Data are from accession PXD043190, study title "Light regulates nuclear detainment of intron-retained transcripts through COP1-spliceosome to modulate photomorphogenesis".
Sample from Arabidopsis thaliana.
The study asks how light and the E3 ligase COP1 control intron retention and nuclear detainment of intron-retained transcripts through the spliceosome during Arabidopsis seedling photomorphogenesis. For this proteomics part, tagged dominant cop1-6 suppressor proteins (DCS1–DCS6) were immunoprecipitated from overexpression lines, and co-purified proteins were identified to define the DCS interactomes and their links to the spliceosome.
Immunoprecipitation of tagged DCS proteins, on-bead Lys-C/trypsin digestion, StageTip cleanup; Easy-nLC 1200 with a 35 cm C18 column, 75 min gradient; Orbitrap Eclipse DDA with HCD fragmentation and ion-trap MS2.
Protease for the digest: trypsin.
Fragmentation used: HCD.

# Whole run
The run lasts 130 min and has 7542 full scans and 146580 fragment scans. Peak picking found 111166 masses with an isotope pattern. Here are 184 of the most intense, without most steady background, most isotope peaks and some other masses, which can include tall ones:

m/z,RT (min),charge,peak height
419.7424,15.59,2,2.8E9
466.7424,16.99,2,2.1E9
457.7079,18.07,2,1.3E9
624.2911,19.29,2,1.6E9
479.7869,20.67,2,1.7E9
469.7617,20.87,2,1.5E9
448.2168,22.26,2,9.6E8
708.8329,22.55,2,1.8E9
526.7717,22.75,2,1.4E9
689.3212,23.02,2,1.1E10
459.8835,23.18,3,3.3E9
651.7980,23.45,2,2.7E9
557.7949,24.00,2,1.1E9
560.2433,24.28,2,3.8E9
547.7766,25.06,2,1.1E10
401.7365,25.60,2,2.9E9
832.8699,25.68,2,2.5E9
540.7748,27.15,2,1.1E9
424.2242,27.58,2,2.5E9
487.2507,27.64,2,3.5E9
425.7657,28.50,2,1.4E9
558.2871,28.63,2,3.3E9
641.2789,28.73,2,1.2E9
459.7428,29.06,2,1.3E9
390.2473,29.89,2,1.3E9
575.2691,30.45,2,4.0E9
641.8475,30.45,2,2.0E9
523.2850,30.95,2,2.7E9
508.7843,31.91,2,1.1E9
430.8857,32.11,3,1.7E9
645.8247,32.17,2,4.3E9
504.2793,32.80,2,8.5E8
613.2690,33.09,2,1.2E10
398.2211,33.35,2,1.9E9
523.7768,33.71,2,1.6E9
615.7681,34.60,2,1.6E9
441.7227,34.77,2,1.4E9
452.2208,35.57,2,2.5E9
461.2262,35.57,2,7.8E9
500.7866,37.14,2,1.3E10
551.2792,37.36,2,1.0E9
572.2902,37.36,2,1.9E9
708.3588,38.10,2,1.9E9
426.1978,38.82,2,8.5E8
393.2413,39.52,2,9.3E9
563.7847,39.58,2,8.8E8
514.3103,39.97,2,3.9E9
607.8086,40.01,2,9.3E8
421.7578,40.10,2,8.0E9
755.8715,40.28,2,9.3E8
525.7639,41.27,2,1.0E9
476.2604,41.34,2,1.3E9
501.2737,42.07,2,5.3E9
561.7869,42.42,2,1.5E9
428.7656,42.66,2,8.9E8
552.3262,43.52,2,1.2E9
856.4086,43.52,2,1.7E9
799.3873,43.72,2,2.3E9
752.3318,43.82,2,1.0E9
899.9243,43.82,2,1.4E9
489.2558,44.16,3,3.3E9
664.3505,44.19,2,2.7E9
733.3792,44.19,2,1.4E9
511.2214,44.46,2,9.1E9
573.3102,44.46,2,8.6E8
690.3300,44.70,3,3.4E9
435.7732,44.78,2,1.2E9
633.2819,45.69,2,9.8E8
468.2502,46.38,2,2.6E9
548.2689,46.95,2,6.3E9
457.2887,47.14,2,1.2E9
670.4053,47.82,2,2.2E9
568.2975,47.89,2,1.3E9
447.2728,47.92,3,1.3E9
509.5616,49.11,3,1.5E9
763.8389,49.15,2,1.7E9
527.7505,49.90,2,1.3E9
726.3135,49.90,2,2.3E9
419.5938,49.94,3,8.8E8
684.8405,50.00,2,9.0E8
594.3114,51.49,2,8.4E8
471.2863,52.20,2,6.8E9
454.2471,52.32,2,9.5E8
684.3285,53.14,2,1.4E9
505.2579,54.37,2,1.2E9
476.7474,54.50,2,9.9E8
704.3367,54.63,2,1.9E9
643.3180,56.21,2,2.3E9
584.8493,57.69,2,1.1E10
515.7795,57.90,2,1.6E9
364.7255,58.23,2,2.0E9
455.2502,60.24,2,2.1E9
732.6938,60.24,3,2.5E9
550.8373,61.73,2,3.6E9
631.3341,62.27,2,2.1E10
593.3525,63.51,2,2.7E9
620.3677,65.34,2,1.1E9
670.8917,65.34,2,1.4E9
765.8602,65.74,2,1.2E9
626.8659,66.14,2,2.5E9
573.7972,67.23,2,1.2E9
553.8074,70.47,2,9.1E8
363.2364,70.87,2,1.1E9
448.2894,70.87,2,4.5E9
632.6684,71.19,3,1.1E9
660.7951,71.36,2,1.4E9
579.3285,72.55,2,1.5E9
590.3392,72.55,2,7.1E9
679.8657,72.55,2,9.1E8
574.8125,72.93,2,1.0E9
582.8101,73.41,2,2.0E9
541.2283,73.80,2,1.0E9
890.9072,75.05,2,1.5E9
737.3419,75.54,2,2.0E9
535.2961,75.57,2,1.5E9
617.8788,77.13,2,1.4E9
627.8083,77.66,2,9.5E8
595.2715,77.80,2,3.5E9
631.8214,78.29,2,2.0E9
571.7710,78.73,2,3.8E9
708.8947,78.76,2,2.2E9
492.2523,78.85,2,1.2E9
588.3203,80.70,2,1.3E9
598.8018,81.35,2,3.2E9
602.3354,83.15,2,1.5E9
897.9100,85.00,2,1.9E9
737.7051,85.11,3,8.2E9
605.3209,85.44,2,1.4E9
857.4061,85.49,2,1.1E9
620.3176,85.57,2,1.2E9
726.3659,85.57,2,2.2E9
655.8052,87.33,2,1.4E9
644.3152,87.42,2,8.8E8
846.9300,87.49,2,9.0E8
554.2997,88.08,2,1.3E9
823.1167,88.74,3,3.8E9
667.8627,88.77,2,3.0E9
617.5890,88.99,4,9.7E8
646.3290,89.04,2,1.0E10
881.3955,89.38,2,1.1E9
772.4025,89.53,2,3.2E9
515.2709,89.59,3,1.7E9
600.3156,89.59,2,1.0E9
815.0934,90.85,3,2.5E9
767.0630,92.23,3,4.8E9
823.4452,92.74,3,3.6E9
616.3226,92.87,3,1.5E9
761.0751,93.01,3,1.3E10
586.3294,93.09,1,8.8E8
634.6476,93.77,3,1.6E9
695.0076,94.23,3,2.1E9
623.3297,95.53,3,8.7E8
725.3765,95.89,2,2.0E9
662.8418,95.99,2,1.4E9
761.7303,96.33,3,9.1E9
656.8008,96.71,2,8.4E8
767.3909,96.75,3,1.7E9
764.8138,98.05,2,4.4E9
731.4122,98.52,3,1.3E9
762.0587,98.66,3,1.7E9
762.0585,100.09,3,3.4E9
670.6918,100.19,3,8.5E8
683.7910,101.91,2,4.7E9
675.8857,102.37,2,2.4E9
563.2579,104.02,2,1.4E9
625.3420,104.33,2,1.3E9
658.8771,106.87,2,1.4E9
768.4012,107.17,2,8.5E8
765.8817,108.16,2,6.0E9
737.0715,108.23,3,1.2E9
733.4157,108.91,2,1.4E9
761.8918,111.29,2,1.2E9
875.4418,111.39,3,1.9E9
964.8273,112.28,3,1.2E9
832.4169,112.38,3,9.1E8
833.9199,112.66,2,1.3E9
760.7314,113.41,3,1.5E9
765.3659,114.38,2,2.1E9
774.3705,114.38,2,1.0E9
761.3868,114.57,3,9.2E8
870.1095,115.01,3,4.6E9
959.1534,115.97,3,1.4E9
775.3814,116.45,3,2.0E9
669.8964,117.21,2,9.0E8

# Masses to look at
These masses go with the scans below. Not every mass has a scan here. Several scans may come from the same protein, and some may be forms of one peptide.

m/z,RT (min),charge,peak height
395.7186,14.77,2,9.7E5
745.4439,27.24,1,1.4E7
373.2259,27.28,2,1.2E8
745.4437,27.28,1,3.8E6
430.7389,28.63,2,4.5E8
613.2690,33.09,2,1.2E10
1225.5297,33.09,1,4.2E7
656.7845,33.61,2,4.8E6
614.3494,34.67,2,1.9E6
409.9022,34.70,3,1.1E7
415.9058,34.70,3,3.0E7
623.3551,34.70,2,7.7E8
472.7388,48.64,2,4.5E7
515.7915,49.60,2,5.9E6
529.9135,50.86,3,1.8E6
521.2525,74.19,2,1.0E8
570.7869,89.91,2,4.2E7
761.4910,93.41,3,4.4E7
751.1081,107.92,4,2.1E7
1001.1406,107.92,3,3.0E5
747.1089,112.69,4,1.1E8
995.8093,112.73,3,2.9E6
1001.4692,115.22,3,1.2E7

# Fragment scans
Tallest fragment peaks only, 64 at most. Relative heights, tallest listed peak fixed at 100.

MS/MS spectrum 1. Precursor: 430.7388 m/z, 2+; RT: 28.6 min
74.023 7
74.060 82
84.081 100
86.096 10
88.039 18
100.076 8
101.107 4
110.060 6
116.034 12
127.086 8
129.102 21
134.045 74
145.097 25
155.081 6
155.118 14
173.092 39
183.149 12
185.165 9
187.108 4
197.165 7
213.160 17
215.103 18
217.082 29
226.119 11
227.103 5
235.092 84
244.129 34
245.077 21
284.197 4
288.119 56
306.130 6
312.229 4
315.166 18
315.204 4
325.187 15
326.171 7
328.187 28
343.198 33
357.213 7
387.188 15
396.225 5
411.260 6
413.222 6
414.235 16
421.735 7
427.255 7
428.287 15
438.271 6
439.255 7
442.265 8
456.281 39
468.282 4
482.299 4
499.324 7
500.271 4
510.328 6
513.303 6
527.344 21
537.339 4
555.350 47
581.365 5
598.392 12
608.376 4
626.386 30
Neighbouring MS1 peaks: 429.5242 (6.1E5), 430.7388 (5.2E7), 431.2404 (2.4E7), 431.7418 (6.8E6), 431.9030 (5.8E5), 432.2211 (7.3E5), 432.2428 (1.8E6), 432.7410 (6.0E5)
Ions assigned: y1 at 134.045; y2 at 235.092; y3 at 306.130; b2 at 244.129; b3 at 343.198; b4 at 456.281; b5 at 555.350; b6 at 626.386; y1-H2O at 116.034; y2-H2O at 217.082; y3-H2O at 288.119; y4-H2O at 387.188; y5-H2O at 500.271; b2-H2O at 226.119; b2-NH3 at 227.103; b3-H2O at 325.187; b3-NH3 at 326.171; b4-H2O at 438.271; b4-NH3 at 439.255; b5-H2O at 537.339; b6-H2O at 608.376; a1 at 101.107; a3 at 315.204; a4 at 428.287; a6 at 598.392; prec-H2O 2+ at 421.735; internal-AT-CO at 145.097; internal-AT-H2O at 155.081; internal-AT at 173.092; internal-VL-CO at 185.165; internal-DV-CO at 187.108; internal-VL at 213.160; internal-DV at 215.103; internal-LVA at 284.197; internal-VLV at 312.229; internal-DVL at 328.187; internal-DVLV at 427.255; imm(T) at 74.060; imm(K-NH3) at 84.081; imm(L/I) at 86.096; imm(D) at 88.039
Interpretation: KDVLVATD
Estimated probability: 0.99

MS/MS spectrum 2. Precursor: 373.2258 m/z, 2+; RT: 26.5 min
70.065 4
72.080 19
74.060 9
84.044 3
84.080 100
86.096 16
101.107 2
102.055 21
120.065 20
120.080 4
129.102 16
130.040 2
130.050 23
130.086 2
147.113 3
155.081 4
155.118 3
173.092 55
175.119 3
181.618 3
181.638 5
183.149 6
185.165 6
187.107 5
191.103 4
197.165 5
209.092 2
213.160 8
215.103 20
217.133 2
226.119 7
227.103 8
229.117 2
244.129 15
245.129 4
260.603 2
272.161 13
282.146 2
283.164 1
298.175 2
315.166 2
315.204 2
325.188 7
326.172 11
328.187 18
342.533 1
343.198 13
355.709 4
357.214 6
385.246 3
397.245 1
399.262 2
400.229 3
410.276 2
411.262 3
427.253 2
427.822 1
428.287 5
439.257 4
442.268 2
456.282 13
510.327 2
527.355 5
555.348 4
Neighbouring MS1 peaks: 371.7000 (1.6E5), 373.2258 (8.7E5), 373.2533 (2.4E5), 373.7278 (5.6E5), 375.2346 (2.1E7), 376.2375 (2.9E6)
Relative to scan 1, the neutral mass is about 115.03 Da lighter. Recurring here: scan 1's b2, b3, b4 and b5. Moved by the same mass: scan 1's y2 to 120.065 (y1 here), y3 to 191.103 (y2 here).
Ions assigned: y1 at 120.065; y2 at 191.103; b2 at 244.129; b3 at 343.198; b4 at 456.282; b5 at 555.348; y1-H2O at 102.055; y2-H2O at 173.092; y3-H2O at 272.161; y4-H2O at 385.246; b2-H2O at 226.119; b2-NH3 at 227.103; b3-H2O at 325.188; b3-NH3 at 326.172; b4-NH3 at 439.257; a1 at 101.107; a3 at 315.204; a4 at 428.287; a5 at 527.355; internal-VL-CO at 185.165; internal-DV-CO at 187.107; internal-VL at 213.160; internal-DV at 215.103; internal-DVL at 328.187; internal-DVLV at 427.253; imm(V) at 72.080; imm(T) at 74.060; imm(K-NH3) at 84.080; imm(L/I) at 86.096
Interpretation: KDVLVAT
Estimated probability: 0.98

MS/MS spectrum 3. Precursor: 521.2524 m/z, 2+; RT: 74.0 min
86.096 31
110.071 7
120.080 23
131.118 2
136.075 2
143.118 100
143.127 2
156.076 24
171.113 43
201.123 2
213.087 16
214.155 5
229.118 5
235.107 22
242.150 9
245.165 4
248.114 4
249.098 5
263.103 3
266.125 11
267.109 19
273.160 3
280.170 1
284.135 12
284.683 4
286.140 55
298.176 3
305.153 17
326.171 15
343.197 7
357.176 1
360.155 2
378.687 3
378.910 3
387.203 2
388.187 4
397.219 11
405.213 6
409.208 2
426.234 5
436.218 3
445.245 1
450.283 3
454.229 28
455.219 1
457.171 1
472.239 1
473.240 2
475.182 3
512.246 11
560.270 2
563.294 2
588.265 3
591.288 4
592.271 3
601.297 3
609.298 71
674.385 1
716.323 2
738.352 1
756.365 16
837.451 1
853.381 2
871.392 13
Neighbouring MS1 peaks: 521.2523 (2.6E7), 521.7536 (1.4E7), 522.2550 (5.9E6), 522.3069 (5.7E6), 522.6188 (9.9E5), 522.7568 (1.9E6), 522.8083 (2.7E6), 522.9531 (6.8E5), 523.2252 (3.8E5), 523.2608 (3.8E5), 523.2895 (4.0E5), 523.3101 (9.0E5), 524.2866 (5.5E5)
Ions assigned: y1 at 156.076; y2 at 284.135; y3 at 397.219; y4 at 512.246; y5 at 609.298; y5 2+ at 305.153; y6 at 756.365; y6 2+ at 378.687; y7 at 871.392; b2 at 171.113; b3 at 286.140; y2-H2O at 266.125; y2-NH3 at 267.109; y4-NH3 2+ at 248.114; y5-H2O at 591.288; y5-NH3 at 592.271; y6-H2O at 738.352; y7-H2O at 853.381; a2 at 143.118; internal-LD-CO at 201.123; internal-PD at 213.087; internal-IQ-CO at 214.155; internal-LD at 229.118; internal-DF-CO at 235.107; internal-IQ at 242.150; internal-DF at 263.103; internal-PDI at 326.171; internal-DIQ at 357.176; internal-DFP at 360.155; internal-PDIQ at 454.229; internal-LDFP at 473.240; internal-DFPD at 475.182; imm(L/I) at 86.096; imm(H) at 110.071; imm(F) at 120.080
Interpretation: GLDFPDIQH
Estimated probability: 0.99

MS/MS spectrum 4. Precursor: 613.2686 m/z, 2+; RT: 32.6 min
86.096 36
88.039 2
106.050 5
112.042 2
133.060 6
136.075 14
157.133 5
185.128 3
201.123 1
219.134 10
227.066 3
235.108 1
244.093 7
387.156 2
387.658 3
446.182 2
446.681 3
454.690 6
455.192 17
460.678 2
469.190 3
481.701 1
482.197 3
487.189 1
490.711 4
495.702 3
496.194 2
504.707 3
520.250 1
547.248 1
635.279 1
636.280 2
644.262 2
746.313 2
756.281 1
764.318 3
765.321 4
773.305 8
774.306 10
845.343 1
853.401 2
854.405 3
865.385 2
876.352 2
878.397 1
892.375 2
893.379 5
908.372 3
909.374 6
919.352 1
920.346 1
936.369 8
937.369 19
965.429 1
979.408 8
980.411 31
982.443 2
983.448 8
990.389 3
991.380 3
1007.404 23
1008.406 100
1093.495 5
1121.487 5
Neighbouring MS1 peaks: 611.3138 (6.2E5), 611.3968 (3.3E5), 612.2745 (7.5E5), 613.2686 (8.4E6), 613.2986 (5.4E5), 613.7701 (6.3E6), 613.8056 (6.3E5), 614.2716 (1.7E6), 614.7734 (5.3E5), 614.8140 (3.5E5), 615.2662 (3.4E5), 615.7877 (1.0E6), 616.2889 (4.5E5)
Ions assigned: y1 at 106.050; y2 at 219.134; y7 at 853.401; y8 at 982.443; b2 at 244.093; b5 at 644.262; b6 at 773.305; b6 2+ at 387.156; b7 at 936.369; b8 at 1007.404; y2-H2O at 201.123; y9-NH3 2+ at 547.248; b2-NH3 at 227.066; b6-NH3 at 756.281; a1 at 88.039; a7 at 908.372; a8 at 979.408; internal-REYA at 520.250; imm(L/I) at 86.096; imm(Y) at 136.075
Interpretation: DQEDREYAIS
Estimated probability: 0.99

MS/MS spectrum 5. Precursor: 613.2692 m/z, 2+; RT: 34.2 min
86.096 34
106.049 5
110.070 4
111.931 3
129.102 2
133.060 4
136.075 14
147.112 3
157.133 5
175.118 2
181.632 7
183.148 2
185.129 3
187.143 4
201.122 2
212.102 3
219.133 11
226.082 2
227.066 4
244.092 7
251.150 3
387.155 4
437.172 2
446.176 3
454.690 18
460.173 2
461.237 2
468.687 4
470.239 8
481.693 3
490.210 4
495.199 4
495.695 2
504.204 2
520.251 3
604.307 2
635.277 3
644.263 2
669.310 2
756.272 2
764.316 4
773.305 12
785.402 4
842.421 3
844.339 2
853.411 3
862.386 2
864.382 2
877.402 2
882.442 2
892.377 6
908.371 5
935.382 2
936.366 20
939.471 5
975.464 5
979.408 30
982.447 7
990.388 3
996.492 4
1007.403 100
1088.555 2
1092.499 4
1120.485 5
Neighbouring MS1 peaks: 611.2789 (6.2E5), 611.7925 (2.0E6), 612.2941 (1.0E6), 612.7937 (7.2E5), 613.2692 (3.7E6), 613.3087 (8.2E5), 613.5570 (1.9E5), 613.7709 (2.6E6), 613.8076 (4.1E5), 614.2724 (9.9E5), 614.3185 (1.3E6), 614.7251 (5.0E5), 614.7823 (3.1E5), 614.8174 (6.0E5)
The same precursor as scan 4, but 2 min later. Shared peaks include that scan's b6, b6 2+, b7, b8, y1, y2, y7 and y8.
Ions assigned: y1 at 106.049; y2 at 219.133; y7 at 853.411; y8 at 982.447; b2 at 244.092; b5 at 644.263; b6 at 773.305; b6 2+ at 387.155; b7 at 936.366; b7 2+ at 468.687; b8 at 1007.403; b8 2+ at 504.204; b9 at 1120.485; y2-H2O at 201.122; y9-H2O at 1092.499; b2-H2O at 226.082; b2-NH3 at 227.066; b6-NH3 at 756.272; b7-NH3 2+ at 460.173; b8-NH3 at 990.388; b8-H2O 2+ at 495.199; b8-NH3 2+ at 495.695; a7 at 908.371; a8 at 979.408; internal-AI-CO at 157.133; internal-AI at 185.129; internal-REYA at 520.251; imm(L/I) at 86.096; imm(Y) at 136.075
Interpretation: DQEDREYAIS
Estimated probability: 0.99

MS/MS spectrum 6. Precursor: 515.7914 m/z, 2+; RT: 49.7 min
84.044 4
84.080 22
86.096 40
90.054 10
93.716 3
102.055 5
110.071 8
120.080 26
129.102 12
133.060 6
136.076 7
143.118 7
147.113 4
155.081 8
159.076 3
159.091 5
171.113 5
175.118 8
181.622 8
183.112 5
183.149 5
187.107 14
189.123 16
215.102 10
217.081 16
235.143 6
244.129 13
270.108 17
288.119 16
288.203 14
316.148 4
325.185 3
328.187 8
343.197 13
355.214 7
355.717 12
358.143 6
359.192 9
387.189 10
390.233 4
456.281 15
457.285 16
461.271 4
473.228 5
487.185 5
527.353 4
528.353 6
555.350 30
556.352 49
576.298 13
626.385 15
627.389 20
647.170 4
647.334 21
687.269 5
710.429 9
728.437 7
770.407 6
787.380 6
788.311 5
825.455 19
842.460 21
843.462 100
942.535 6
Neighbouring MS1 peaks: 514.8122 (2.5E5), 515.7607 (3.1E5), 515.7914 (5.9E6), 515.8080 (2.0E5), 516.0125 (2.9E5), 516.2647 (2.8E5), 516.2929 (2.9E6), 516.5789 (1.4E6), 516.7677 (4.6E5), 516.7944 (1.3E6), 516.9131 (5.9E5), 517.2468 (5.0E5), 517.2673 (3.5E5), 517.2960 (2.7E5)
Compared with scan 1, this peptide measures about 170.11 Da heavier. Shared peaks include that scan's b2, b3, b4, b5 and b6.
Ions assigned: y1 at 90.054; y2 at 189.123; b2 at 244.129; b3 at 343.197; b4 at 456.281; b5 at 555.350; b6 at 626.385; b8 at 842.460; y2-H2O at 171.113; y4-H2O at 387.189; b3-H2O at 325.185; b7-H2O 2+ at 355.214; a5 at 527.353; internal-ATD-H2O at 270.108; internal-ATD at 288.119; internal-TDV at 316.148; internal-DVL at 328.187; imm(K-NH3) at 84.080; imm(L/I) at 86.096
Interpretation: KDVLVATDVA
Estimated probability: 0.99

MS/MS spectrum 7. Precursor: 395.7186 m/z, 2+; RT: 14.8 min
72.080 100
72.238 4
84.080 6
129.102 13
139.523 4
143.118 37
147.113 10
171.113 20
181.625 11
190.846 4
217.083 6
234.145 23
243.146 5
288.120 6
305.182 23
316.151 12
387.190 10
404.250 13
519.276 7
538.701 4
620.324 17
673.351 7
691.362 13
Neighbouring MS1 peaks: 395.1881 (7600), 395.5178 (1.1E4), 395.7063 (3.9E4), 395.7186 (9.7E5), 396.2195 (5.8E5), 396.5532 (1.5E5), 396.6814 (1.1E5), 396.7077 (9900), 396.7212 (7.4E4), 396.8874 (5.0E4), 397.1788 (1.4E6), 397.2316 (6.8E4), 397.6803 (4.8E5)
Ions assigned: y1 at 147.113; y2 at 234.145; y3 at 305.182; y4 at 404.250; y5 at 519.276; y6 at 620.324; y7 at 691.362; b2 at 171.113; b4 at 387.190; y1-H2O at 129.102; y7-H2O at 673.351; a2 at 143.118; internal-TD at 217.083; internal-ATD at 288.120; internal-TDV at 316.151; imm(V) at 72.080; imm(K-NH3) at 84.080
Interpretation: VATDVASK
Estimated probability: 0.99

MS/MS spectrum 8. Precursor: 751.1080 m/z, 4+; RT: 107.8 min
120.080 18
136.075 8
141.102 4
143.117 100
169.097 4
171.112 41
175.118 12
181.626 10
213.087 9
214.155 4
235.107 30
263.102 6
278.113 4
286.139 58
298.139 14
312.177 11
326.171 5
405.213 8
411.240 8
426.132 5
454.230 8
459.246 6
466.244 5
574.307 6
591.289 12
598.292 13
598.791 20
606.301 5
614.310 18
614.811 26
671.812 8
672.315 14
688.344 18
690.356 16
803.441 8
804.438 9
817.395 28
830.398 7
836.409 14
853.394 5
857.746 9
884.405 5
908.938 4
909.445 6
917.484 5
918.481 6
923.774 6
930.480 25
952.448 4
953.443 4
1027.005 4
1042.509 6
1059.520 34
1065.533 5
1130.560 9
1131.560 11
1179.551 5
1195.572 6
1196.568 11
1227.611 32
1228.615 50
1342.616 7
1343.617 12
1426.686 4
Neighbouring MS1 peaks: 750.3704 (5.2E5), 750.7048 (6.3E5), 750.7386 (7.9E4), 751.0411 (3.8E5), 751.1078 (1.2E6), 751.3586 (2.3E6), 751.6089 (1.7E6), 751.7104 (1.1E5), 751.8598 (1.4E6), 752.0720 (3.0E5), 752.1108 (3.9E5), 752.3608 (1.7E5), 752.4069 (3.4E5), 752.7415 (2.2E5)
Ions assigned: y1 at 175.118; y2 at 312.177; y3 at 411.240; y4 at 574.307; y5 at 688.344; y6 at 817.395; y7 at 930.480; y8 at 1059.520; y9 at 1130.560; y10 at 1227.611; y10 2+ at 614.310; b2 at 171.112; b3 at 286.139; y8-NH3 at 1042.509; a2 at 143.117; internal-PA-CO at 141.102; internal-PA at 169.097; internal-PD at 213.087; internal-DF-CO at 235.107; internal-DF at 263.102; internal-NY at 278.113; internal-PAE at 298.139; internal-PDI at 326.171; internal-YDM(ox) at 426.132; internal-PDIQ at 454.230; internal-PDIQH at 591.289; internal-PDIQHV at 690.356; imm(F) at 120.080; imm(Y) at 136.075; y10 2+ iso1 at 614.811; y9 iso1 at 1131.560
Interpretation: GLDFPDIQHVINYDM(ox)PAEIENYVHR
Estimated probability: 0.98

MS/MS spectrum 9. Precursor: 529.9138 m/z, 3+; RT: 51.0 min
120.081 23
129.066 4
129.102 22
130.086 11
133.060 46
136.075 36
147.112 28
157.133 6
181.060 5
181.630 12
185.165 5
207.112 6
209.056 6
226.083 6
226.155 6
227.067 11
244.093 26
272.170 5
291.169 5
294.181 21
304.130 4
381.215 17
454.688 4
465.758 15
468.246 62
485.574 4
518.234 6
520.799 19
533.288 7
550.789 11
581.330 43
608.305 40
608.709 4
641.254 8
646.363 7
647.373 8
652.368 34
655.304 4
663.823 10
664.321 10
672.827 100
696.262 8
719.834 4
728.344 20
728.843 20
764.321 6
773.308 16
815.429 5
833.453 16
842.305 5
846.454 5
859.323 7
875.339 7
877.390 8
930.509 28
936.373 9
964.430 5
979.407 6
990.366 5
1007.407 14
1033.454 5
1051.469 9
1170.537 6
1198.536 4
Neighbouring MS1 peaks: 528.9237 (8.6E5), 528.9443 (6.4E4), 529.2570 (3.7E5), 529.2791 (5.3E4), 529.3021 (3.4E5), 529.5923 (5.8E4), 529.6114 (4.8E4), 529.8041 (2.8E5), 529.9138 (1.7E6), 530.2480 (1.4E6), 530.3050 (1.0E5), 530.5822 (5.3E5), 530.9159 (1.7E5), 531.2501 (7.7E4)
Against scan 5, the neutral mass is about 362.20 Da heavier. Recurring here: scan 5's b2, b6, b7 and b8. Shifted by that mass: that scan's y1 to 468.246 (y4 here), y2 to 581.330 (y5 here).
Ions assigned: y1 at 147.112; y2 at 294.181; y3 at 381.215; y4 at 468.246; y5 at 581.330; y5 2+ at 291.169; y6 at 652.368; y7 at 815.429; y9 2+ at 550.789; y10 2+ at 608.305; y11 2+ at 672.827; b2 at 244.093; b6 at 773.308; b7 at 936.373; b8 at 1007.407; y1-H2O at 129.102; y1-NH3 at 130.086; y11-H2O 2+ at 663.823; y12-NH3 2+ at 728.344; b2-H2O at 226.083; b2-NH3 at 227.067; a8 at 979.407; imm(F) at 120.081; imm(Y) at 136.075; y11-H2O 2+ iso1 at 664.321; y12-NH3 2+ iso1 at 728.843
Interpretation: DQEDREYAISSFK
Estimated probability: 0.99

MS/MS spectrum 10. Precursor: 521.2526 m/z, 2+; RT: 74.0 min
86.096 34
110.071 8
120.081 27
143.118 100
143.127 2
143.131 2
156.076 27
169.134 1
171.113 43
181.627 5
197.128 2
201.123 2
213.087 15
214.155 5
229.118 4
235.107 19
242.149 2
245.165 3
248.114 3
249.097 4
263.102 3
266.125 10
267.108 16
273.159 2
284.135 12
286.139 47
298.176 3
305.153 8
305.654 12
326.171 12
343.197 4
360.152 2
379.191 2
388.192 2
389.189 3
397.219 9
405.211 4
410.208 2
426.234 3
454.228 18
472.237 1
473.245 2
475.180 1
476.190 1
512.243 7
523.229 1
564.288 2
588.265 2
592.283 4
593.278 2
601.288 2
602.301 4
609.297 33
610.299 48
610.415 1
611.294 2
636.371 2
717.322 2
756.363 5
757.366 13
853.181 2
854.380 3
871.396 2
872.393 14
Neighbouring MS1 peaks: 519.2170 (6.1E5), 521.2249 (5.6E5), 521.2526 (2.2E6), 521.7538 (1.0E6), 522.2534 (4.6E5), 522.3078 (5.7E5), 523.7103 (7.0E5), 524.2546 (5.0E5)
Same precursor as scan 3 and at about the same time. Recurring here: scan 3's y1, y2, y3, y4, y5, y5 2+, y6 and y7.
Ions assigned: y1 at 156.076; y2 at 284.135; y3 at 397.219; y4 at 512.243; y5 at 609.297; y5 2+ at 305.153; y6 at 756.363; y7 at 871.396; b2 at 171.113; b3 at 286.139; y2-H2O at 266.125; y2-NH3 at 267.108; y4-NH3 2+ at 248.114; a2 at 143.118; internal-LD-CO at 201.123; internal-PD at 213.087; internal-IQ-CO at 214.155; internal-LD at 229.118; internal-DF-CO at 235.107; internal-IQ at 242.149; internal-DF at 263.102; internal-PDI at 326.171; internal-DFP at 360.152; internal-PDIQ at 454.228; internal-DFPD at 475.180; imm(L/I) at 86.096; imm(H) at 110.071; imm(F) at 120.081
Interpretation: GLDFPDIQH
Estimated probability: 0.99

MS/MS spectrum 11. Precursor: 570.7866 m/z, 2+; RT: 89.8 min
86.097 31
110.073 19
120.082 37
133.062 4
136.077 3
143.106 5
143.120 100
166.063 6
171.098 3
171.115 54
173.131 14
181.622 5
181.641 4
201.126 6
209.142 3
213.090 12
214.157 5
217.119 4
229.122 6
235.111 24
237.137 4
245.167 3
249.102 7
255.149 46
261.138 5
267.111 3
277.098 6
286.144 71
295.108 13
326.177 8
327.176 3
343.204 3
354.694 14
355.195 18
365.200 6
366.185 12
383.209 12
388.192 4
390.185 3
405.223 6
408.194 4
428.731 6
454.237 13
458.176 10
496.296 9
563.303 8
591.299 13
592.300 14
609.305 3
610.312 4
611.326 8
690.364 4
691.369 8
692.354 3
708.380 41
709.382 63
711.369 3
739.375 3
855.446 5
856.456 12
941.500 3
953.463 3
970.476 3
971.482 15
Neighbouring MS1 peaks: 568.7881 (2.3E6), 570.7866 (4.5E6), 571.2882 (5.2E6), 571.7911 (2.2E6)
Relative to scan 10, the neutral mass is about 99.07 Da heavier. Recurring here: that scan's b2 and b3. Shifted by that mass: that scan's y1 to 255.149 (y2 here), y2 to 383.209 (y3 here), y3 to 496.296 (y4 here), y4 to 611.326 (y5 here), y5 to 708.380 (y6 here).
Ions assigned: y2 at 255.149; y3 at 383.209; y4 at 496.296; y5 at 611.326; y6 at 708.380; y6 2+ at 354.694; y7 at 855.446; y8 at 970.476; b2 at 171.115; b3 at 286.144; y2-H2O at 237.137; y3-H2O at 365.200; y3-NH3 at 366.185; y6-H2O at 690.364; a2 at 143.120; internal-LD-CO at 201.126; internal-PD at 213.090; internal-LD at 229.122; internal-PDI at 326.177; internal-PDIQ at 454.237; internal-PDIQH at 591.299; imm(L/I) at 86.097; imm(H) at 110.073; imm(F) at 120.082
Interpretation: GLDFPDIQHV
Estimated probability: 0.99

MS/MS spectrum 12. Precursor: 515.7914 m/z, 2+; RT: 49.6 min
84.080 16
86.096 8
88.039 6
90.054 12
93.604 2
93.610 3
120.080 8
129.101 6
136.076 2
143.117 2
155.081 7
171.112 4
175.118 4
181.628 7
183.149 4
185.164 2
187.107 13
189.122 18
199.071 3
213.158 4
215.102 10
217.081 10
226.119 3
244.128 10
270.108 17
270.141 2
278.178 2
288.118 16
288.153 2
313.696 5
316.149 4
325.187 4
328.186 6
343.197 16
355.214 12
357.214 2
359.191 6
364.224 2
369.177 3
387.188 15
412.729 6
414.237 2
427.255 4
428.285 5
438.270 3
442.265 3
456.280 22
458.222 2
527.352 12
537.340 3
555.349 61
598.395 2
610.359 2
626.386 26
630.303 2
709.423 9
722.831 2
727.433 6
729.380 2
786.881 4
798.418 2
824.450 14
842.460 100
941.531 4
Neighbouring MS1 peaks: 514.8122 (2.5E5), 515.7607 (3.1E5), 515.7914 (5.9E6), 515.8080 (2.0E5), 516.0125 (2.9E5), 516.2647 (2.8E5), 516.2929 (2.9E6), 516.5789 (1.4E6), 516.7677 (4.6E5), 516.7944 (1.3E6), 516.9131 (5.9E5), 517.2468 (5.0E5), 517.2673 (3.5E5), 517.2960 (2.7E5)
Same precursor as scan 6 and at about the same time. Shared peaks include scan 6's b2, b3, b4, b5, b6, b8, y1 and y2.
Ions assigned: y1 at 90.054; y2 at 189.122; b2 at 244.128; b3 at 343.197; b4 at 456.280; b5 at 555.349; b5 2+ at 278.178; b6 at 626.386; b6 2+ at 313.696; b7 at 727.433; b7 2+ at 364.224; b8 at 842.460; b9 at 941.531; y2-H2O at 171.112; y4-H2O at 387.188; y5-H2O at 458.222; b2-H2O at 226.119; b3-H2O at 325.187; b4-H2O at 438.270; b5-H2O at 537.340; b7-H2O at 709.423; b7-H2O 2+ at 355.214; b8-H2O at 824.450; b8-H2O 2+ at 412.729; a4 at 428.285; a5 at 527.352; a6 at 598.395; internal-VL-CO at 185.164; internal-DV-CO at 187.107; internal-TD-H2O at 199.071; internal-VL at 213.158; internal-DV at 215.102; internal-TD at 217.081; internal-ATD-H2O at 270.108; internal-ATD at 288.118; internal-TDV at 316.149; internal-DVL at 328.186; internal-DVLV at 427.255; imm(K-NH3) at 84.080; imm(L/I) at 86.096; imm(D) at 88.039
Interpretation: KDVLVATDVA
Estimated probability: 0.99

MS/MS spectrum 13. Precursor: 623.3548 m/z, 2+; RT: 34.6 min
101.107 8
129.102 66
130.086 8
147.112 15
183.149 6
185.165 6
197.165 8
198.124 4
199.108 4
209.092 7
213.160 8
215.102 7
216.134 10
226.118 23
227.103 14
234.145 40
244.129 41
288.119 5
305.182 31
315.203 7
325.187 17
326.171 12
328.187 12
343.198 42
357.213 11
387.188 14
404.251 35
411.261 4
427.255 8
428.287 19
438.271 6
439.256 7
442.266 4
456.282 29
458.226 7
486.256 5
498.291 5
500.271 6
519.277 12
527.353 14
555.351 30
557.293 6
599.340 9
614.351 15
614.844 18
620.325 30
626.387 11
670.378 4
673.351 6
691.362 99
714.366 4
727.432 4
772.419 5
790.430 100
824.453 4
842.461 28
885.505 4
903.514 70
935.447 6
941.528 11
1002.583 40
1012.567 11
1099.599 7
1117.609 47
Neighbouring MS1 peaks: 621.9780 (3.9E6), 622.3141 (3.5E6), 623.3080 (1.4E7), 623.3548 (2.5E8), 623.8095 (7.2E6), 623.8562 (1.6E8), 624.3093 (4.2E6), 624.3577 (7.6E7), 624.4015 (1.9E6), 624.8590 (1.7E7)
Compared with scan 6, this peptide measures about 215.13 Da heavier. The peaks in common include that scan's b2, b3, b4, b5, b6 and b8. Moved by the same mass: scan 6's y1 to 305.182 (y3 here), y2 to 404.251 (y4 here).
Ions assigned: y1 at 147.112; y2 at 234.145; y3 at 305.182; y4 at 404.251; y5 at 519.277; y6 at 620.325; y7 at 691.362; y8 at 790.430; y9 at 903.514; y10 at 1002.583; y11 at 1117.609; b2 at 244.129; b3 at 343.198; b4 at 456.282; b5 at 555.351; b6 at 626.387; b7 at 727.432; b8 at 842.461; b9 at 941.528; b10 at 1012.567; b11 at 1099.599; y1-H2O at 129.102; y1-NH3 at 130.086; y7-H2O at 673.351; y8-H2O at 772.419; y9-H2O at 885.505; b2-H2O at 226.118; b2-NH3 at 227.103; b3-H2O at 325.187; b3-NH3 at 326.171; b4-H2O at 438.271; b4-NH3 at 439.256; b8-H2O at 824.453; a1 at 101.107; a2 at 216.134; a3 at 315.203; a4 at 428.287; a5 at 527.353; prec-H2O 2+ at 614.351; prec-NH3 2+ at 614.844; internal-VL-CO at 185.165; internal-VL at 213.160; internal-DV at 215.102; internal-ATD at 288.119; internal-DVL at 328.187; internal-VATD at 387.188; internal-DVLV at 427.255
Interpretation: KDVLVATDVASK
Estimated probability: 0.99

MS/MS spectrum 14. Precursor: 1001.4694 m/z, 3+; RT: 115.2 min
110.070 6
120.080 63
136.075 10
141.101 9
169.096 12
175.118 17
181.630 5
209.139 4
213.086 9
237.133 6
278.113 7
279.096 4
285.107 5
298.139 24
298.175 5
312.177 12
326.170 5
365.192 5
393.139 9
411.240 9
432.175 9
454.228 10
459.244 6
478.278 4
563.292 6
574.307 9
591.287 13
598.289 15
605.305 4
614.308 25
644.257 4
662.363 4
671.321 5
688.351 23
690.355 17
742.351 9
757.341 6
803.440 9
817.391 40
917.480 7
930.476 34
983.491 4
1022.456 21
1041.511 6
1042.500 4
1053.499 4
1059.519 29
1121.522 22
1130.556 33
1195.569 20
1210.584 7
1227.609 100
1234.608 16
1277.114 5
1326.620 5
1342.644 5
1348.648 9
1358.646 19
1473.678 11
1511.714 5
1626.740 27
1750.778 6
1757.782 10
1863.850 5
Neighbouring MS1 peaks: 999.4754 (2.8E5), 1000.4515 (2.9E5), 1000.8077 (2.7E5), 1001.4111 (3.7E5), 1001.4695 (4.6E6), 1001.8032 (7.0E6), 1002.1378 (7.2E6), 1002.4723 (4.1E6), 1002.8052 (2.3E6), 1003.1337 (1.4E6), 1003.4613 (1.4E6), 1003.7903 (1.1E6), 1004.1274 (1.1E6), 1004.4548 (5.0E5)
Ions assigned: y1 at 175.118; y2 at 312.177; y4 at 574.307; y5 at 688.351; y6 at 817.391; y7 at 930.476; y8 at 1059.519; y9 at 1130.556; y10 at 1227.609; y10 2+ at 614.308; y11 at 1358.646; y12 at 1473.678; y14 at 1750.778; y15 at 1863.850; y5-NH3 at 671.321; y8-H2O at 1041.511; y8-NH3 at 1042.500; y10-NH3 at 1210.584; y10-H2O 2+ at 605.305; b9-NH3 at 1022.456; b10-NH3 at 1121.522; b11-NH3 at 1234.608; b12-NH3 at 1348.648; b13-NH3 at 1511.714; b14-NH3 at 1626.740; b15-NH3 at 1757.782; internal-PA-CO at 141.101; internal-PA at 169.096; internal-HV-CO at 209.139; internal-HV at 237.133; internal-NY at 278.113; internal-YD at 279.096; internal-PAE at 298.139; internal-QHV at 365.192; internal-NYD at 393.139; internal-IQHV at 478.278; imm(H) at 110.070; imm(F) at 120.080; imm(Y) at 136.075
Interpretation: GLDFP(ox)DIQHVINYDMPAEIENYVHR as its M+1 isotope
Estimated probability: 0.60
Other possibilities: GLDFPDIQH(ox)VINYDMPAEIENYVHR as its M+1 isotope 0.25
The peaks do not settle the modification site.

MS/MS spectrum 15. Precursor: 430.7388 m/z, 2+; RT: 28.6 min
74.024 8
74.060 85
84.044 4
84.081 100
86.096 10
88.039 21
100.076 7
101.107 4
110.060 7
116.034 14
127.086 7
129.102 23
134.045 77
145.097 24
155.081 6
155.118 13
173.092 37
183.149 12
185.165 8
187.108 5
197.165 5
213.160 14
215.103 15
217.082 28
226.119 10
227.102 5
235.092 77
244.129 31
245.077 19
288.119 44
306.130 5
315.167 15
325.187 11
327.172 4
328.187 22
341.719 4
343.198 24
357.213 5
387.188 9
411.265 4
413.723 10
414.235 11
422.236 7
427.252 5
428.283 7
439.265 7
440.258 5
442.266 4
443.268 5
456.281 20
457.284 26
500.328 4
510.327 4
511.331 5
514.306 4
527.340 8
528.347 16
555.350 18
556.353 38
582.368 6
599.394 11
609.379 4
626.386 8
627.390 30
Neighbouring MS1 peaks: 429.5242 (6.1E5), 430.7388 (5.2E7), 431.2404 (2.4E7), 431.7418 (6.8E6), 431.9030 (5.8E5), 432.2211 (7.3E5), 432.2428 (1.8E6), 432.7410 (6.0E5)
Same precursor as scan 1 and at about the same time. The peaks in common include that scan's b2, b3, b4, b5, b6, y1, y2 and y3.
Ions assigned: y1 at 134.045; y2 at 235.092; y3 at 306.130; b2 at 244.129; b3 at 343.198; b4 at 456.281; b5 at 555.350; b6 at 626.386; y1-H2O at 116.034; y2-H2O at 217.082; y3-H2O at 288.119; y4-H2O at 387.188; b2-H2O at 226.119; b2-NH3 at 227.102; b3-H2O at 325.187; a1 at 101.107; a4 at 428.283; internal-DVL at 328.187; internal-DVLV at 427.252; imm(T) at 74.060; imm(K-NH3) at 84.081; imm(L/I) at 86.096; imm(D) at 88.039
Interpretation: KDVLVATD
Estimated probability: 0.99

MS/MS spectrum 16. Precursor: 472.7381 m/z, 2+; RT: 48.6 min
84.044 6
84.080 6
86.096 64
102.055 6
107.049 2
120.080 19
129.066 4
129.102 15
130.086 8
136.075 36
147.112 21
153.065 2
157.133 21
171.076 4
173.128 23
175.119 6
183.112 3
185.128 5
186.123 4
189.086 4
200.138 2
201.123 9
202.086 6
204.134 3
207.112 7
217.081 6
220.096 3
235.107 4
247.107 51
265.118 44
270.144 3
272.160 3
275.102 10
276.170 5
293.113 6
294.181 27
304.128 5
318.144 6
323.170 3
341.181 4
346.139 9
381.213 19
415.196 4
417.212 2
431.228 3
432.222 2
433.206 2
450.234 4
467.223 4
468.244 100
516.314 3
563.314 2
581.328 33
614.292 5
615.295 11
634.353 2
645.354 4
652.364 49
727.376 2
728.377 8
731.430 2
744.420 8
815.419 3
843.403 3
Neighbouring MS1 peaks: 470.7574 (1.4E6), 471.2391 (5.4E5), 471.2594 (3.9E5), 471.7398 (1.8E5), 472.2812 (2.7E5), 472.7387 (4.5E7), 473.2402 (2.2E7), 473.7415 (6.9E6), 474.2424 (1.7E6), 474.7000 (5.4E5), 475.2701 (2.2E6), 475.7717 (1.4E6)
Relative to scan 9, the neutral mass is about 643.26 Da lighter. Recurring here: that scan's y1, y2, y3, y4, y5 and y6. Moved by the same mass: scan 9's b7 to 293.113 (b2 here).
Ions assigned: y1 at 147.112; y2 at 294.181; y3 at 381.213; y4 at 468.244; y5 at 581.328; y6 at 652.364; b2 at 293.113; y1-H2O at 129.102; y1-NH3 at 130.086; y2-H2O at 276.170; y4-H2O at 450.234; y5-H2O at 563.314; y6-H2O at 634.353; b2-H2O at 275.102; b3-H2O at 346.139; a1 at 102.055; a2 at 265.118; internal-AI-CO at 157.133; internal-IS-CO at 173.128; internal-IS-H2O at 183.112; internal-AI at 185.128; internal-IS at 201.123; internal-YA-CO at 207.112; internal-YA at 235.107; internal-AIS at 272.160; imm(E-H2O) at 84.044; imm(K-NH3) at 84.080; imm(L/I) at 86.096; imm(F) at 120.080; imm(Y) at 136.075
Interpretation: EYAISSFK
Estimated probability: 0.99

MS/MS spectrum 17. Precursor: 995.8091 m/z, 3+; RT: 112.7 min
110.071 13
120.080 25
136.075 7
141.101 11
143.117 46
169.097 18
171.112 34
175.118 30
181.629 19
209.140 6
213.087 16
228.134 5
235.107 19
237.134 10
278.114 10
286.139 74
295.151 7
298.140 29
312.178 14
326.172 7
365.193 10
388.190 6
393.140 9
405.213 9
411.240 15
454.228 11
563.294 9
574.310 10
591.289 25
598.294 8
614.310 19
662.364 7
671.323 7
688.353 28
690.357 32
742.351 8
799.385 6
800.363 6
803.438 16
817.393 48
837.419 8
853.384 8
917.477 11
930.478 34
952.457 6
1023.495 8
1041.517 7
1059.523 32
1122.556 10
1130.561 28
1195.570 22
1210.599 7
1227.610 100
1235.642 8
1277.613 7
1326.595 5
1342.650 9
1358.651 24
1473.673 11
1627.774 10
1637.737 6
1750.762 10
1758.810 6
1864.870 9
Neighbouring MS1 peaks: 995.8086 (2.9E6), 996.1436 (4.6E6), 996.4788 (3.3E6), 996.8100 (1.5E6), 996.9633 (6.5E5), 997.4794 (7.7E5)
Relative to scan 8, the neutral mass is about 16.00 Da lighter. Recurring here: scan 8's y4, y5, y6, y7, y8, y9, y10 and y10 2+.
Ions assigned: y1 at 175.118; y2 at 312.178; y4 at 574.310; y5 at 688.353; y6 at 817.393; y7 at 930.478; y8 at 1059.523; y9 at 1130.561; y10 at 1227.610; y10 2+ at 614.310; y11 at 1358.651; y12 at 1473.673; b2 at 171.112; b3 at 286.139; b9 at 1023.495; b10 at 1122.556; b11 at 1235.642; b14 at 1627.774; b15 at 1758.810; y2-NH3 at 295.151; y5-NH3 at 671.323; y6-H2O at 799.385; y6-NH3 at 800.363; y8-H2O at 1041.517; a2 at 143.117; internal-PA-CO at 141.101; internal-PA at 169.097; internal-HV-CO at 209.140; internal-PD at 213.087; internal-IN at 228.134; internal-HV at 237.134; internal-NY at 278.114; internal-PAE at 298.140; internal-PDI at 326.172; internal-QHV at 365.193; internal-NYD at 393.140; internal-PDIQ at 454.228; internal-PDIQH at 591.289; internal-PDIQHV at 690.357; imm(H) at 110.071; imm(F) at 120.080; imm(Y) at 136.075
Interpretation: GLDFPDIQHVINYDMPAEIENYVHR
Estimated probability: 0.99

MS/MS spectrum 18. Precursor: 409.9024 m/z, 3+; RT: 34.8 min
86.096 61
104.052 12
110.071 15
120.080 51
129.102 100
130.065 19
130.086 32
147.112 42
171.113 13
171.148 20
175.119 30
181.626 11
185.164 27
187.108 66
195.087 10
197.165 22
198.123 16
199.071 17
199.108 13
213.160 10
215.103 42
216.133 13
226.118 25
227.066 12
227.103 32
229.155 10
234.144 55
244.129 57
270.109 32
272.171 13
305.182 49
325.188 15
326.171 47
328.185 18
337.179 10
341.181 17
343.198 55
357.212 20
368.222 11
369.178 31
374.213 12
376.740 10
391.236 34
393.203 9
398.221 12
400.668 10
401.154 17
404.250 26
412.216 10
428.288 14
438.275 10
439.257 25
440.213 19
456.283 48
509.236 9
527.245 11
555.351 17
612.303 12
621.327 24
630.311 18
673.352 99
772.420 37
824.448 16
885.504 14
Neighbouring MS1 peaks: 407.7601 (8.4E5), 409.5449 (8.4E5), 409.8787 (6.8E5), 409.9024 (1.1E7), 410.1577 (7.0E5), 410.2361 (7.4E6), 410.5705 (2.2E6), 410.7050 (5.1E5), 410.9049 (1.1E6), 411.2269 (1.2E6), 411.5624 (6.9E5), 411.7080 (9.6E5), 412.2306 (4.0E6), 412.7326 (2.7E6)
Ions assigned: y1 at 147.112; y2 at 234.144; y3 at 305.182; y4 at 404.250; y7 at 673.352; y7 2+ at 337.179; y8 at 772.420; y9 at 885.504; b2 at 244.129; b3 at 343.198; b4 at 456.283; b5 at 555.351; b8 at 824.448; y1-H2O at 129.102; y1-NH3 at 130.086; b2-H2O at 226.118; b2-NH3 at 227.103; b3-H2O at 325.188; b3-NH3 at 326.171; b4-H2O at 438.275; b4-NH3 at 439.257; a2 at 216.133; a4 at 428.288; internal-VA at 171.113; internal-VL-CO at 185.164; internal-DV-CO at 187.108; internal-T(-h2o)D at 199.071; internal-VL at 213.160; internal-DV at 215.103; internal-AT(-h2o)D at 270.109; internal-DVL at 328.185; internal-VAT(-h2o)D at 369.178; imm(L/I) at 86.096
Interpretation: KDVLVAT(-h2o)DVASK
Estimated probability: 0.50
Other possibilities: KDVLVATD(-h2o)VASK 0.40
The peaks do not settle the modification site.

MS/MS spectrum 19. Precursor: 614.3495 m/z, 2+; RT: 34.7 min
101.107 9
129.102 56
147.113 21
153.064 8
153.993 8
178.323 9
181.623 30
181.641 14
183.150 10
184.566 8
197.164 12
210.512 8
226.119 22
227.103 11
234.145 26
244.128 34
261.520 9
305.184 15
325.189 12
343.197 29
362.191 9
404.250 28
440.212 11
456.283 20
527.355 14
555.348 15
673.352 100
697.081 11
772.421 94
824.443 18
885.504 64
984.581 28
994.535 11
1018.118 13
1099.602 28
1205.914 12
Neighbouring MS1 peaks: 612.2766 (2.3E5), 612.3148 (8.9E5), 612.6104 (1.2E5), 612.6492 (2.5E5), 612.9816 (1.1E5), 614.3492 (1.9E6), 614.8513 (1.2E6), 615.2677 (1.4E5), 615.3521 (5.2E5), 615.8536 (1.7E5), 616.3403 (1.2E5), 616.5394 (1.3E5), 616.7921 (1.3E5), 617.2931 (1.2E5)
Ions assigned: y1 at 147.113; y2 at 234.145; y3 at 305.184; y4 at 404.250; y7 at 673.352; y8 at 772.421; y9 at 885.504; y10 at 984.581; y11 at 1099.602; b2 at 244.128; b3 at 343.197; b4 at 456.283; b5 at 555.348; b8 at 824.443; y1-H2O at 129.102; b2-H2O at 226.119; b2-NH3 at 227.103; b3-H2O at 325.189; a1 at 101.107; a5 at 527.355
Interpretation: KDVLVAT(-h2o)DVASK
Estimated probability: 0.50
Other possibilities: KDVLVATD(-h2o)VASK 0.40
The peaks do not settle the modification site.

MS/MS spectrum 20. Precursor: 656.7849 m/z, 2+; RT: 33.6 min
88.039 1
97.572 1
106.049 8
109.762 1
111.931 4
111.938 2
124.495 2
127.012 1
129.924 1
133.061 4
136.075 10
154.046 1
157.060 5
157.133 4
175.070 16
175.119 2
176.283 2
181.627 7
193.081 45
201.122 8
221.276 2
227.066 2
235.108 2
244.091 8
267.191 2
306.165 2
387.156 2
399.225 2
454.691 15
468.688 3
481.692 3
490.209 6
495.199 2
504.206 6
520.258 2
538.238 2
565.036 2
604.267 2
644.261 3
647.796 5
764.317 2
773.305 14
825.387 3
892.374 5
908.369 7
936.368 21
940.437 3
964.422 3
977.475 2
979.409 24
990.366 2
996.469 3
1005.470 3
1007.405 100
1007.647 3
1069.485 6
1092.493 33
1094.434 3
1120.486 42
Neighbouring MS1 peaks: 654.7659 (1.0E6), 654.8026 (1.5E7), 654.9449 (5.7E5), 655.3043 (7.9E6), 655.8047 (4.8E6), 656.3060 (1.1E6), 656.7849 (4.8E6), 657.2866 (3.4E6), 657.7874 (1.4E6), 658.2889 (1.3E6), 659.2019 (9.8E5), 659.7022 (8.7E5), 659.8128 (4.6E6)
Against scan 5, this peptide measures about 87.03 Da heavier. Shared peaks include that scan's b6, b6 2+, b7, b7 2+, b8, b8 2+, b9 and y1. Moved by the same mass: scan 5's y2 to 306.165 (y3 here), y7 to 940.437 (y8 here), y8 to 1069.485 (y9 here).
Ions assigned: y1 at 106.049; y2 at 193.081; y3 at 306.165; y8 at 940.437; y9 at 1069.485; b2 at 244.091; b5 at 644.261; b6 at 773.305; b6 2+ at 387.156; b7 at 936.368; b7 2+ at 468.688; b8 at 1007.405; b8 2+ at 504.206; b9 at 1120.486; b10 2+ at 604.267; y2-H2O at 175.070; b2-NH3 at 227.066; b8-H2O 2+ at 495.199; a1 at 88.039; a7 at 908.369; a8 at 979.409; a9 at 1092.493; internal-IS at 201.122; internal-YA at 235.108; imm(Y) at 136.075
Interpretation: DQEDREYAISS
Estimated probability: 0.99

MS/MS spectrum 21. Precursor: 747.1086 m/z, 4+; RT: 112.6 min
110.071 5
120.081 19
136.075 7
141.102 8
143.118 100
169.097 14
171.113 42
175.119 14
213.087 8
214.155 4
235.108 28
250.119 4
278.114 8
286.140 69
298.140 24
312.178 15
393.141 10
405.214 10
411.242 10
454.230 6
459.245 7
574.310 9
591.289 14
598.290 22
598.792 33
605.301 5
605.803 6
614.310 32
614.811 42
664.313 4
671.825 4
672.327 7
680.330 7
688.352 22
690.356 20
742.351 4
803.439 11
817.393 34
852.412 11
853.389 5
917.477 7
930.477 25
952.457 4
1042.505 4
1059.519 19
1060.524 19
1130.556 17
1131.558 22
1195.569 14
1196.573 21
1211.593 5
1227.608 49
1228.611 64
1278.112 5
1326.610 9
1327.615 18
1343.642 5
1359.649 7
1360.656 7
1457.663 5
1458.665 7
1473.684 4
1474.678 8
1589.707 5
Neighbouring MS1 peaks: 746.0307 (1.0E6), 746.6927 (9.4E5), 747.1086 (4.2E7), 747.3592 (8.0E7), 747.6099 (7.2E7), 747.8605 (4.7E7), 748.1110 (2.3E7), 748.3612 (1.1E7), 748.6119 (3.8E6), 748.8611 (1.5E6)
Same neutral mass as scan 17, in a different charge state and at about the same time. Recurring here: that scan's y5, y6, y7, y8, y9, y10, y10 2+ and y12.
Ions assigned: y1 at 175.119; y2 at 312.178; y3 at 411.242; y4 at 574.310; y5 at 688.352; y6 at 817.393; y7 at 930.477; y8 at 1059.519; y9 at 1130.556; y10 at 1227.608; y10 2+ at 614.310; y12 at 1473.684; b2 at 171.113; b3 at 286.140; y8-NH3 at 1042.505; y10-H2O 2+ at 605.301; a2 at 143.118; internal-PA-CO at 141.102; internal-PA at 169.097; internal-PD at 213.087; internal-NY-CO at 250.119; internal-NY at 278.114; internal-PAE at 298.140; internal-NYD at 393.141; internal-PDIQ at 454.230; internal-PDIQH at 591.289; internal-PDIQHV at 690.356; imm(H) at 110.071; imm(F) at 120.081; imm(Y) at 136.075; y10-H2O 2+ iso1 at 605.803; y10 2+ iso1 at 614.811; y8 iso1 at 1060.524; y9 iso1 at 1131.558; y10 iso1 at 1228.611
Interpretation: GLDFPDIQHVINYDMPAEIENYVHR
Estimated probability: 0.99

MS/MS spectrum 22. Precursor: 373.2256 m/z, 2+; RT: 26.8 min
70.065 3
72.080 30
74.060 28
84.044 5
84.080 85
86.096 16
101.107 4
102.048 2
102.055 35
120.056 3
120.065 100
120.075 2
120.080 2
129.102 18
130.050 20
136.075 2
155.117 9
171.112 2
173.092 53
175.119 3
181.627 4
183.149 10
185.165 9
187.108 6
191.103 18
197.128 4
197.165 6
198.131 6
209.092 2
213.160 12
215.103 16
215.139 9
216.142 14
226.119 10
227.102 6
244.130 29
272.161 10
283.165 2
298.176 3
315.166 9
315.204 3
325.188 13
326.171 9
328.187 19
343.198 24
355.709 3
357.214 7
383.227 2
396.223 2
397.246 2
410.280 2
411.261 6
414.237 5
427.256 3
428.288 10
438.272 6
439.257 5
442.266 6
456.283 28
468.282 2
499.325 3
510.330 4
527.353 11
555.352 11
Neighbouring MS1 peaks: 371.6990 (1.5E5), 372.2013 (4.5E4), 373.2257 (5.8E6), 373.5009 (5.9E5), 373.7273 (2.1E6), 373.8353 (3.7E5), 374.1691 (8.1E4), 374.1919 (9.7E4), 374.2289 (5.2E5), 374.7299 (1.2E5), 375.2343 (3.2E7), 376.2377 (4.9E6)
The same precursor as scan 2 and at about the same time. The peaks in common include that scan's b2, b3, b4, b5, y1 and y2.
Ions assigned: y1 at 120.065; y2 at 191.103; b2 at 244.130; b3 at 343.198; b4 at 456.283; b5 at 555.352; y1-H2O at 102.055; y2-H2O at 173.092; y3-H2O at 272.161; b2-H2O at 226.119; b2-NH3 at 227.102; b3-H2O at 325.188; b3-NH3 at 326.171; b4-H2O at 438.272; b4-NH3 at 439.257; a1 at 101.107; a3 at 315.204; a4 at 428.288; a5 at 527.353; internal-VA at 171.112; internal-VL-CO at 185.165; internal-DV-CO at 187.108; internal-VL at 213.160; internal-DV at 215.103; internal-DVL at 328.187; internal-DVLV at 427.256; imm(V) at 72.080; imm(T) at 74.060; imm(K-NH3) at 84.080; imm(L/I) at 86.096
Interpretation: KDVLVAT
Estimated probability: 0.98

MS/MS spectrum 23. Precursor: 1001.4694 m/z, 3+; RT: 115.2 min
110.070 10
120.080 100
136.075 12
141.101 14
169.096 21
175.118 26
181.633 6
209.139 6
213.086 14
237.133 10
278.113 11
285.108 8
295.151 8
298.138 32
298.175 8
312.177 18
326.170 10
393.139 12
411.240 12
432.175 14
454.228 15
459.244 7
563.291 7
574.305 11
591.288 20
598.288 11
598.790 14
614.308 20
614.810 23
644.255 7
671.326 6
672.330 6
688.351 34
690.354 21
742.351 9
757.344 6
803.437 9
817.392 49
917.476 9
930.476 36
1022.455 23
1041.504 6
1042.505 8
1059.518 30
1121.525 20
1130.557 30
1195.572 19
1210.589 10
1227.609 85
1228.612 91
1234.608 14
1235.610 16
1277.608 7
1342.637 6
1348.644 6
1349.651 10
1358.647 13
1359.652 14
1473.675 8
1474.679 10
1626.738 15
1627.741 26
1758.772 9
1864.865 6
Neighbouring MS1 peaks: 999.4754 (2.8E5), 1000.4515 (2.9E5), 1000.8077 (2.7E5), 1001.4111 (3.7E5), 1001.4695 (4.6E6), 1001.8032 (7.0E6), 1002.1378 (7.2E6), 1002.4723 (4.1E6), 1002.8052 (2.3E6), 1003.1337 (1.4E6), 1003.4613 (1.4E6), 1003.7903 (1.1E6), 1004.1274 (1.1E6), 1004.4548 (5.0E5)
Ions assigned: y1 at 175.118; y2 at 312.177; y4 at 574.305; y5 at 688.351; y6 at 817.392; y7 at 930.476; y8 at 1059.518; y9 at 1130.557; y10 at 1227.609; y10 2+ at 614.308; y11 at 1358.647; y12 at 1473.675; y2-NH3 at 295.151; y5-NH3 at 671.326; y8-H2O at 1041.504; y10-NH3 at 1210.589; b9-NH3 at 1022.455; b10-NH3 at 1121.525; b11-NH3 at 1234.608; b12-NH3 at 1348.644; b14-NH3 at 1626.738; internal-PA-CO at 141.101; internal-PA at 169.096; internal-HV-CO at 209.139; internal-HV at 237.133; internal-NY at 278.113; internal-PAE at 298.138; internal-NYD at 393.139; imm(H) at 110.070; imm(F) at 120.080; imm(Y) at 136.075; y10 2+ iso1 at 614.810; y5-NH3 iso1 at 672.330; y8-H2O iso1 at 1042.505; y10 iso1 at 1228.612; b11-NH3 iso1 at 1235.610; b12-NH3 iso1 at 1349.651; y11 iso1 at 1359.652; y12 iso1 at 1474.679; b14-NH3 iso1 at 1627.741
Interpretation: GLDFP(ox)DIQHVINYDMPAEIENYVHR as its M+1 isotope
Estimated probability: 0.40
Other possibilities: GLDFPDIQHVIN(deam)YDM(ox)PAEIENYVHR 0.20; GLDFPDIQH(ox)VINYDMPAEIENYVHR as its M+1 isotope 0.15; GLDFPDIQ(deam)HVINYDM(ox)PAEIENYVHR 0.10

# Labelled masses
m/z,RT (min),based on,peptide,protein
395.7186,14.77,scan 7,VATDVASK,RH35 (or a close relative)
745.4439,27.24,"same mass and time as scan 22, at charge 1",KDVLVAT,RH35 (or a close relative)
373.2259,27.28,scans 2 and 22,KDVLVAT,RH35 (or a close relative)
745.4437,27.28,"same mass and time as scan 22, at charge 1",KDVLVAT,RH35 (or a close relative)
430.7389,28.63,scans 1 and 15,KDVLVATD,RH35 (or a close relative)
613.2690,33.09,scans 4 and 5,DQEDREYAIS,RH35
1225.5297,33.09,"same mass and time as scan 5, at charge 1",DQEDREYAIS,RH35
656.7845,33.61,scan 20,DQEDREYAISS,RH35
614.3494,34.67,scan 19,KDVLVAT(-h2o)DVASK (site uncertain),RH35 (or a close relative)
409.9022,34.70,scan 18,KDVLVAT(-h2o)DVASK (site uncertain),RH35 (or a close relative)
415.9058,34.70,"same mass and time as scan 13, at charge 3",KDVLVATDVASK,RH35 (or a close relative)
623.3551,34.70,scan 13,KDVLVATDVASK,RH35 (or a close relative)
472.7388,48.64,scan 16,EYAISSFK,RH35
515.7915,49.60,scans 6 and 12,KDVLVATDVA,RH35 (or a close relative)
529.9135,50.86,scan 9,DQEDREYAISSFK,RH35
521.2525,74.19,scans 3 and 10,GLDFPDIQH,RH35 (or a close relative)
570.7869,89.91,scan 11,GLDFPDIQHV,RH35 (or a close relative)
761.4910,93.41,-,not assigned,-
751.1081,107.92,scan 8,GLDFPDIQHVINYDM(ox)PAEIENYVHR,RH35
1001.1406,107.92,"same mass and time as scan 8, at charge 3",GLDFPDIQHVINYDM(ox)PAEIENYVHR,RH35
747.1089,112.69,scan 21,GLDFPDIQHVINYDMPAEIENYVHR,RH35
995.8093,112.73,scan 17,GLDFPDIQHVINYDMPAEIENYVHR,RH35
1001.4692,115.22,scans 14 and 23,GLDFP(ox)DIQHVINYDMPAEIENYVHR as its M+1 isotope (site uncertain),RH35

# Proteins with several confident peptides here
- Scans 1, 2, 3, 4, 5, 6, 7, 8, 9, 10, 11, 12, 13, 14, 15, 16, 17, 18, 19, 20, 21, 22 and 23: 12 peptides of DEAD-box ATP-dependent RNA helicase 35 (RH35, Q9LU46). These scans cover residues 432-444 and 448-484 of its 591 residues. 7 of the peptides could also come from a close relative.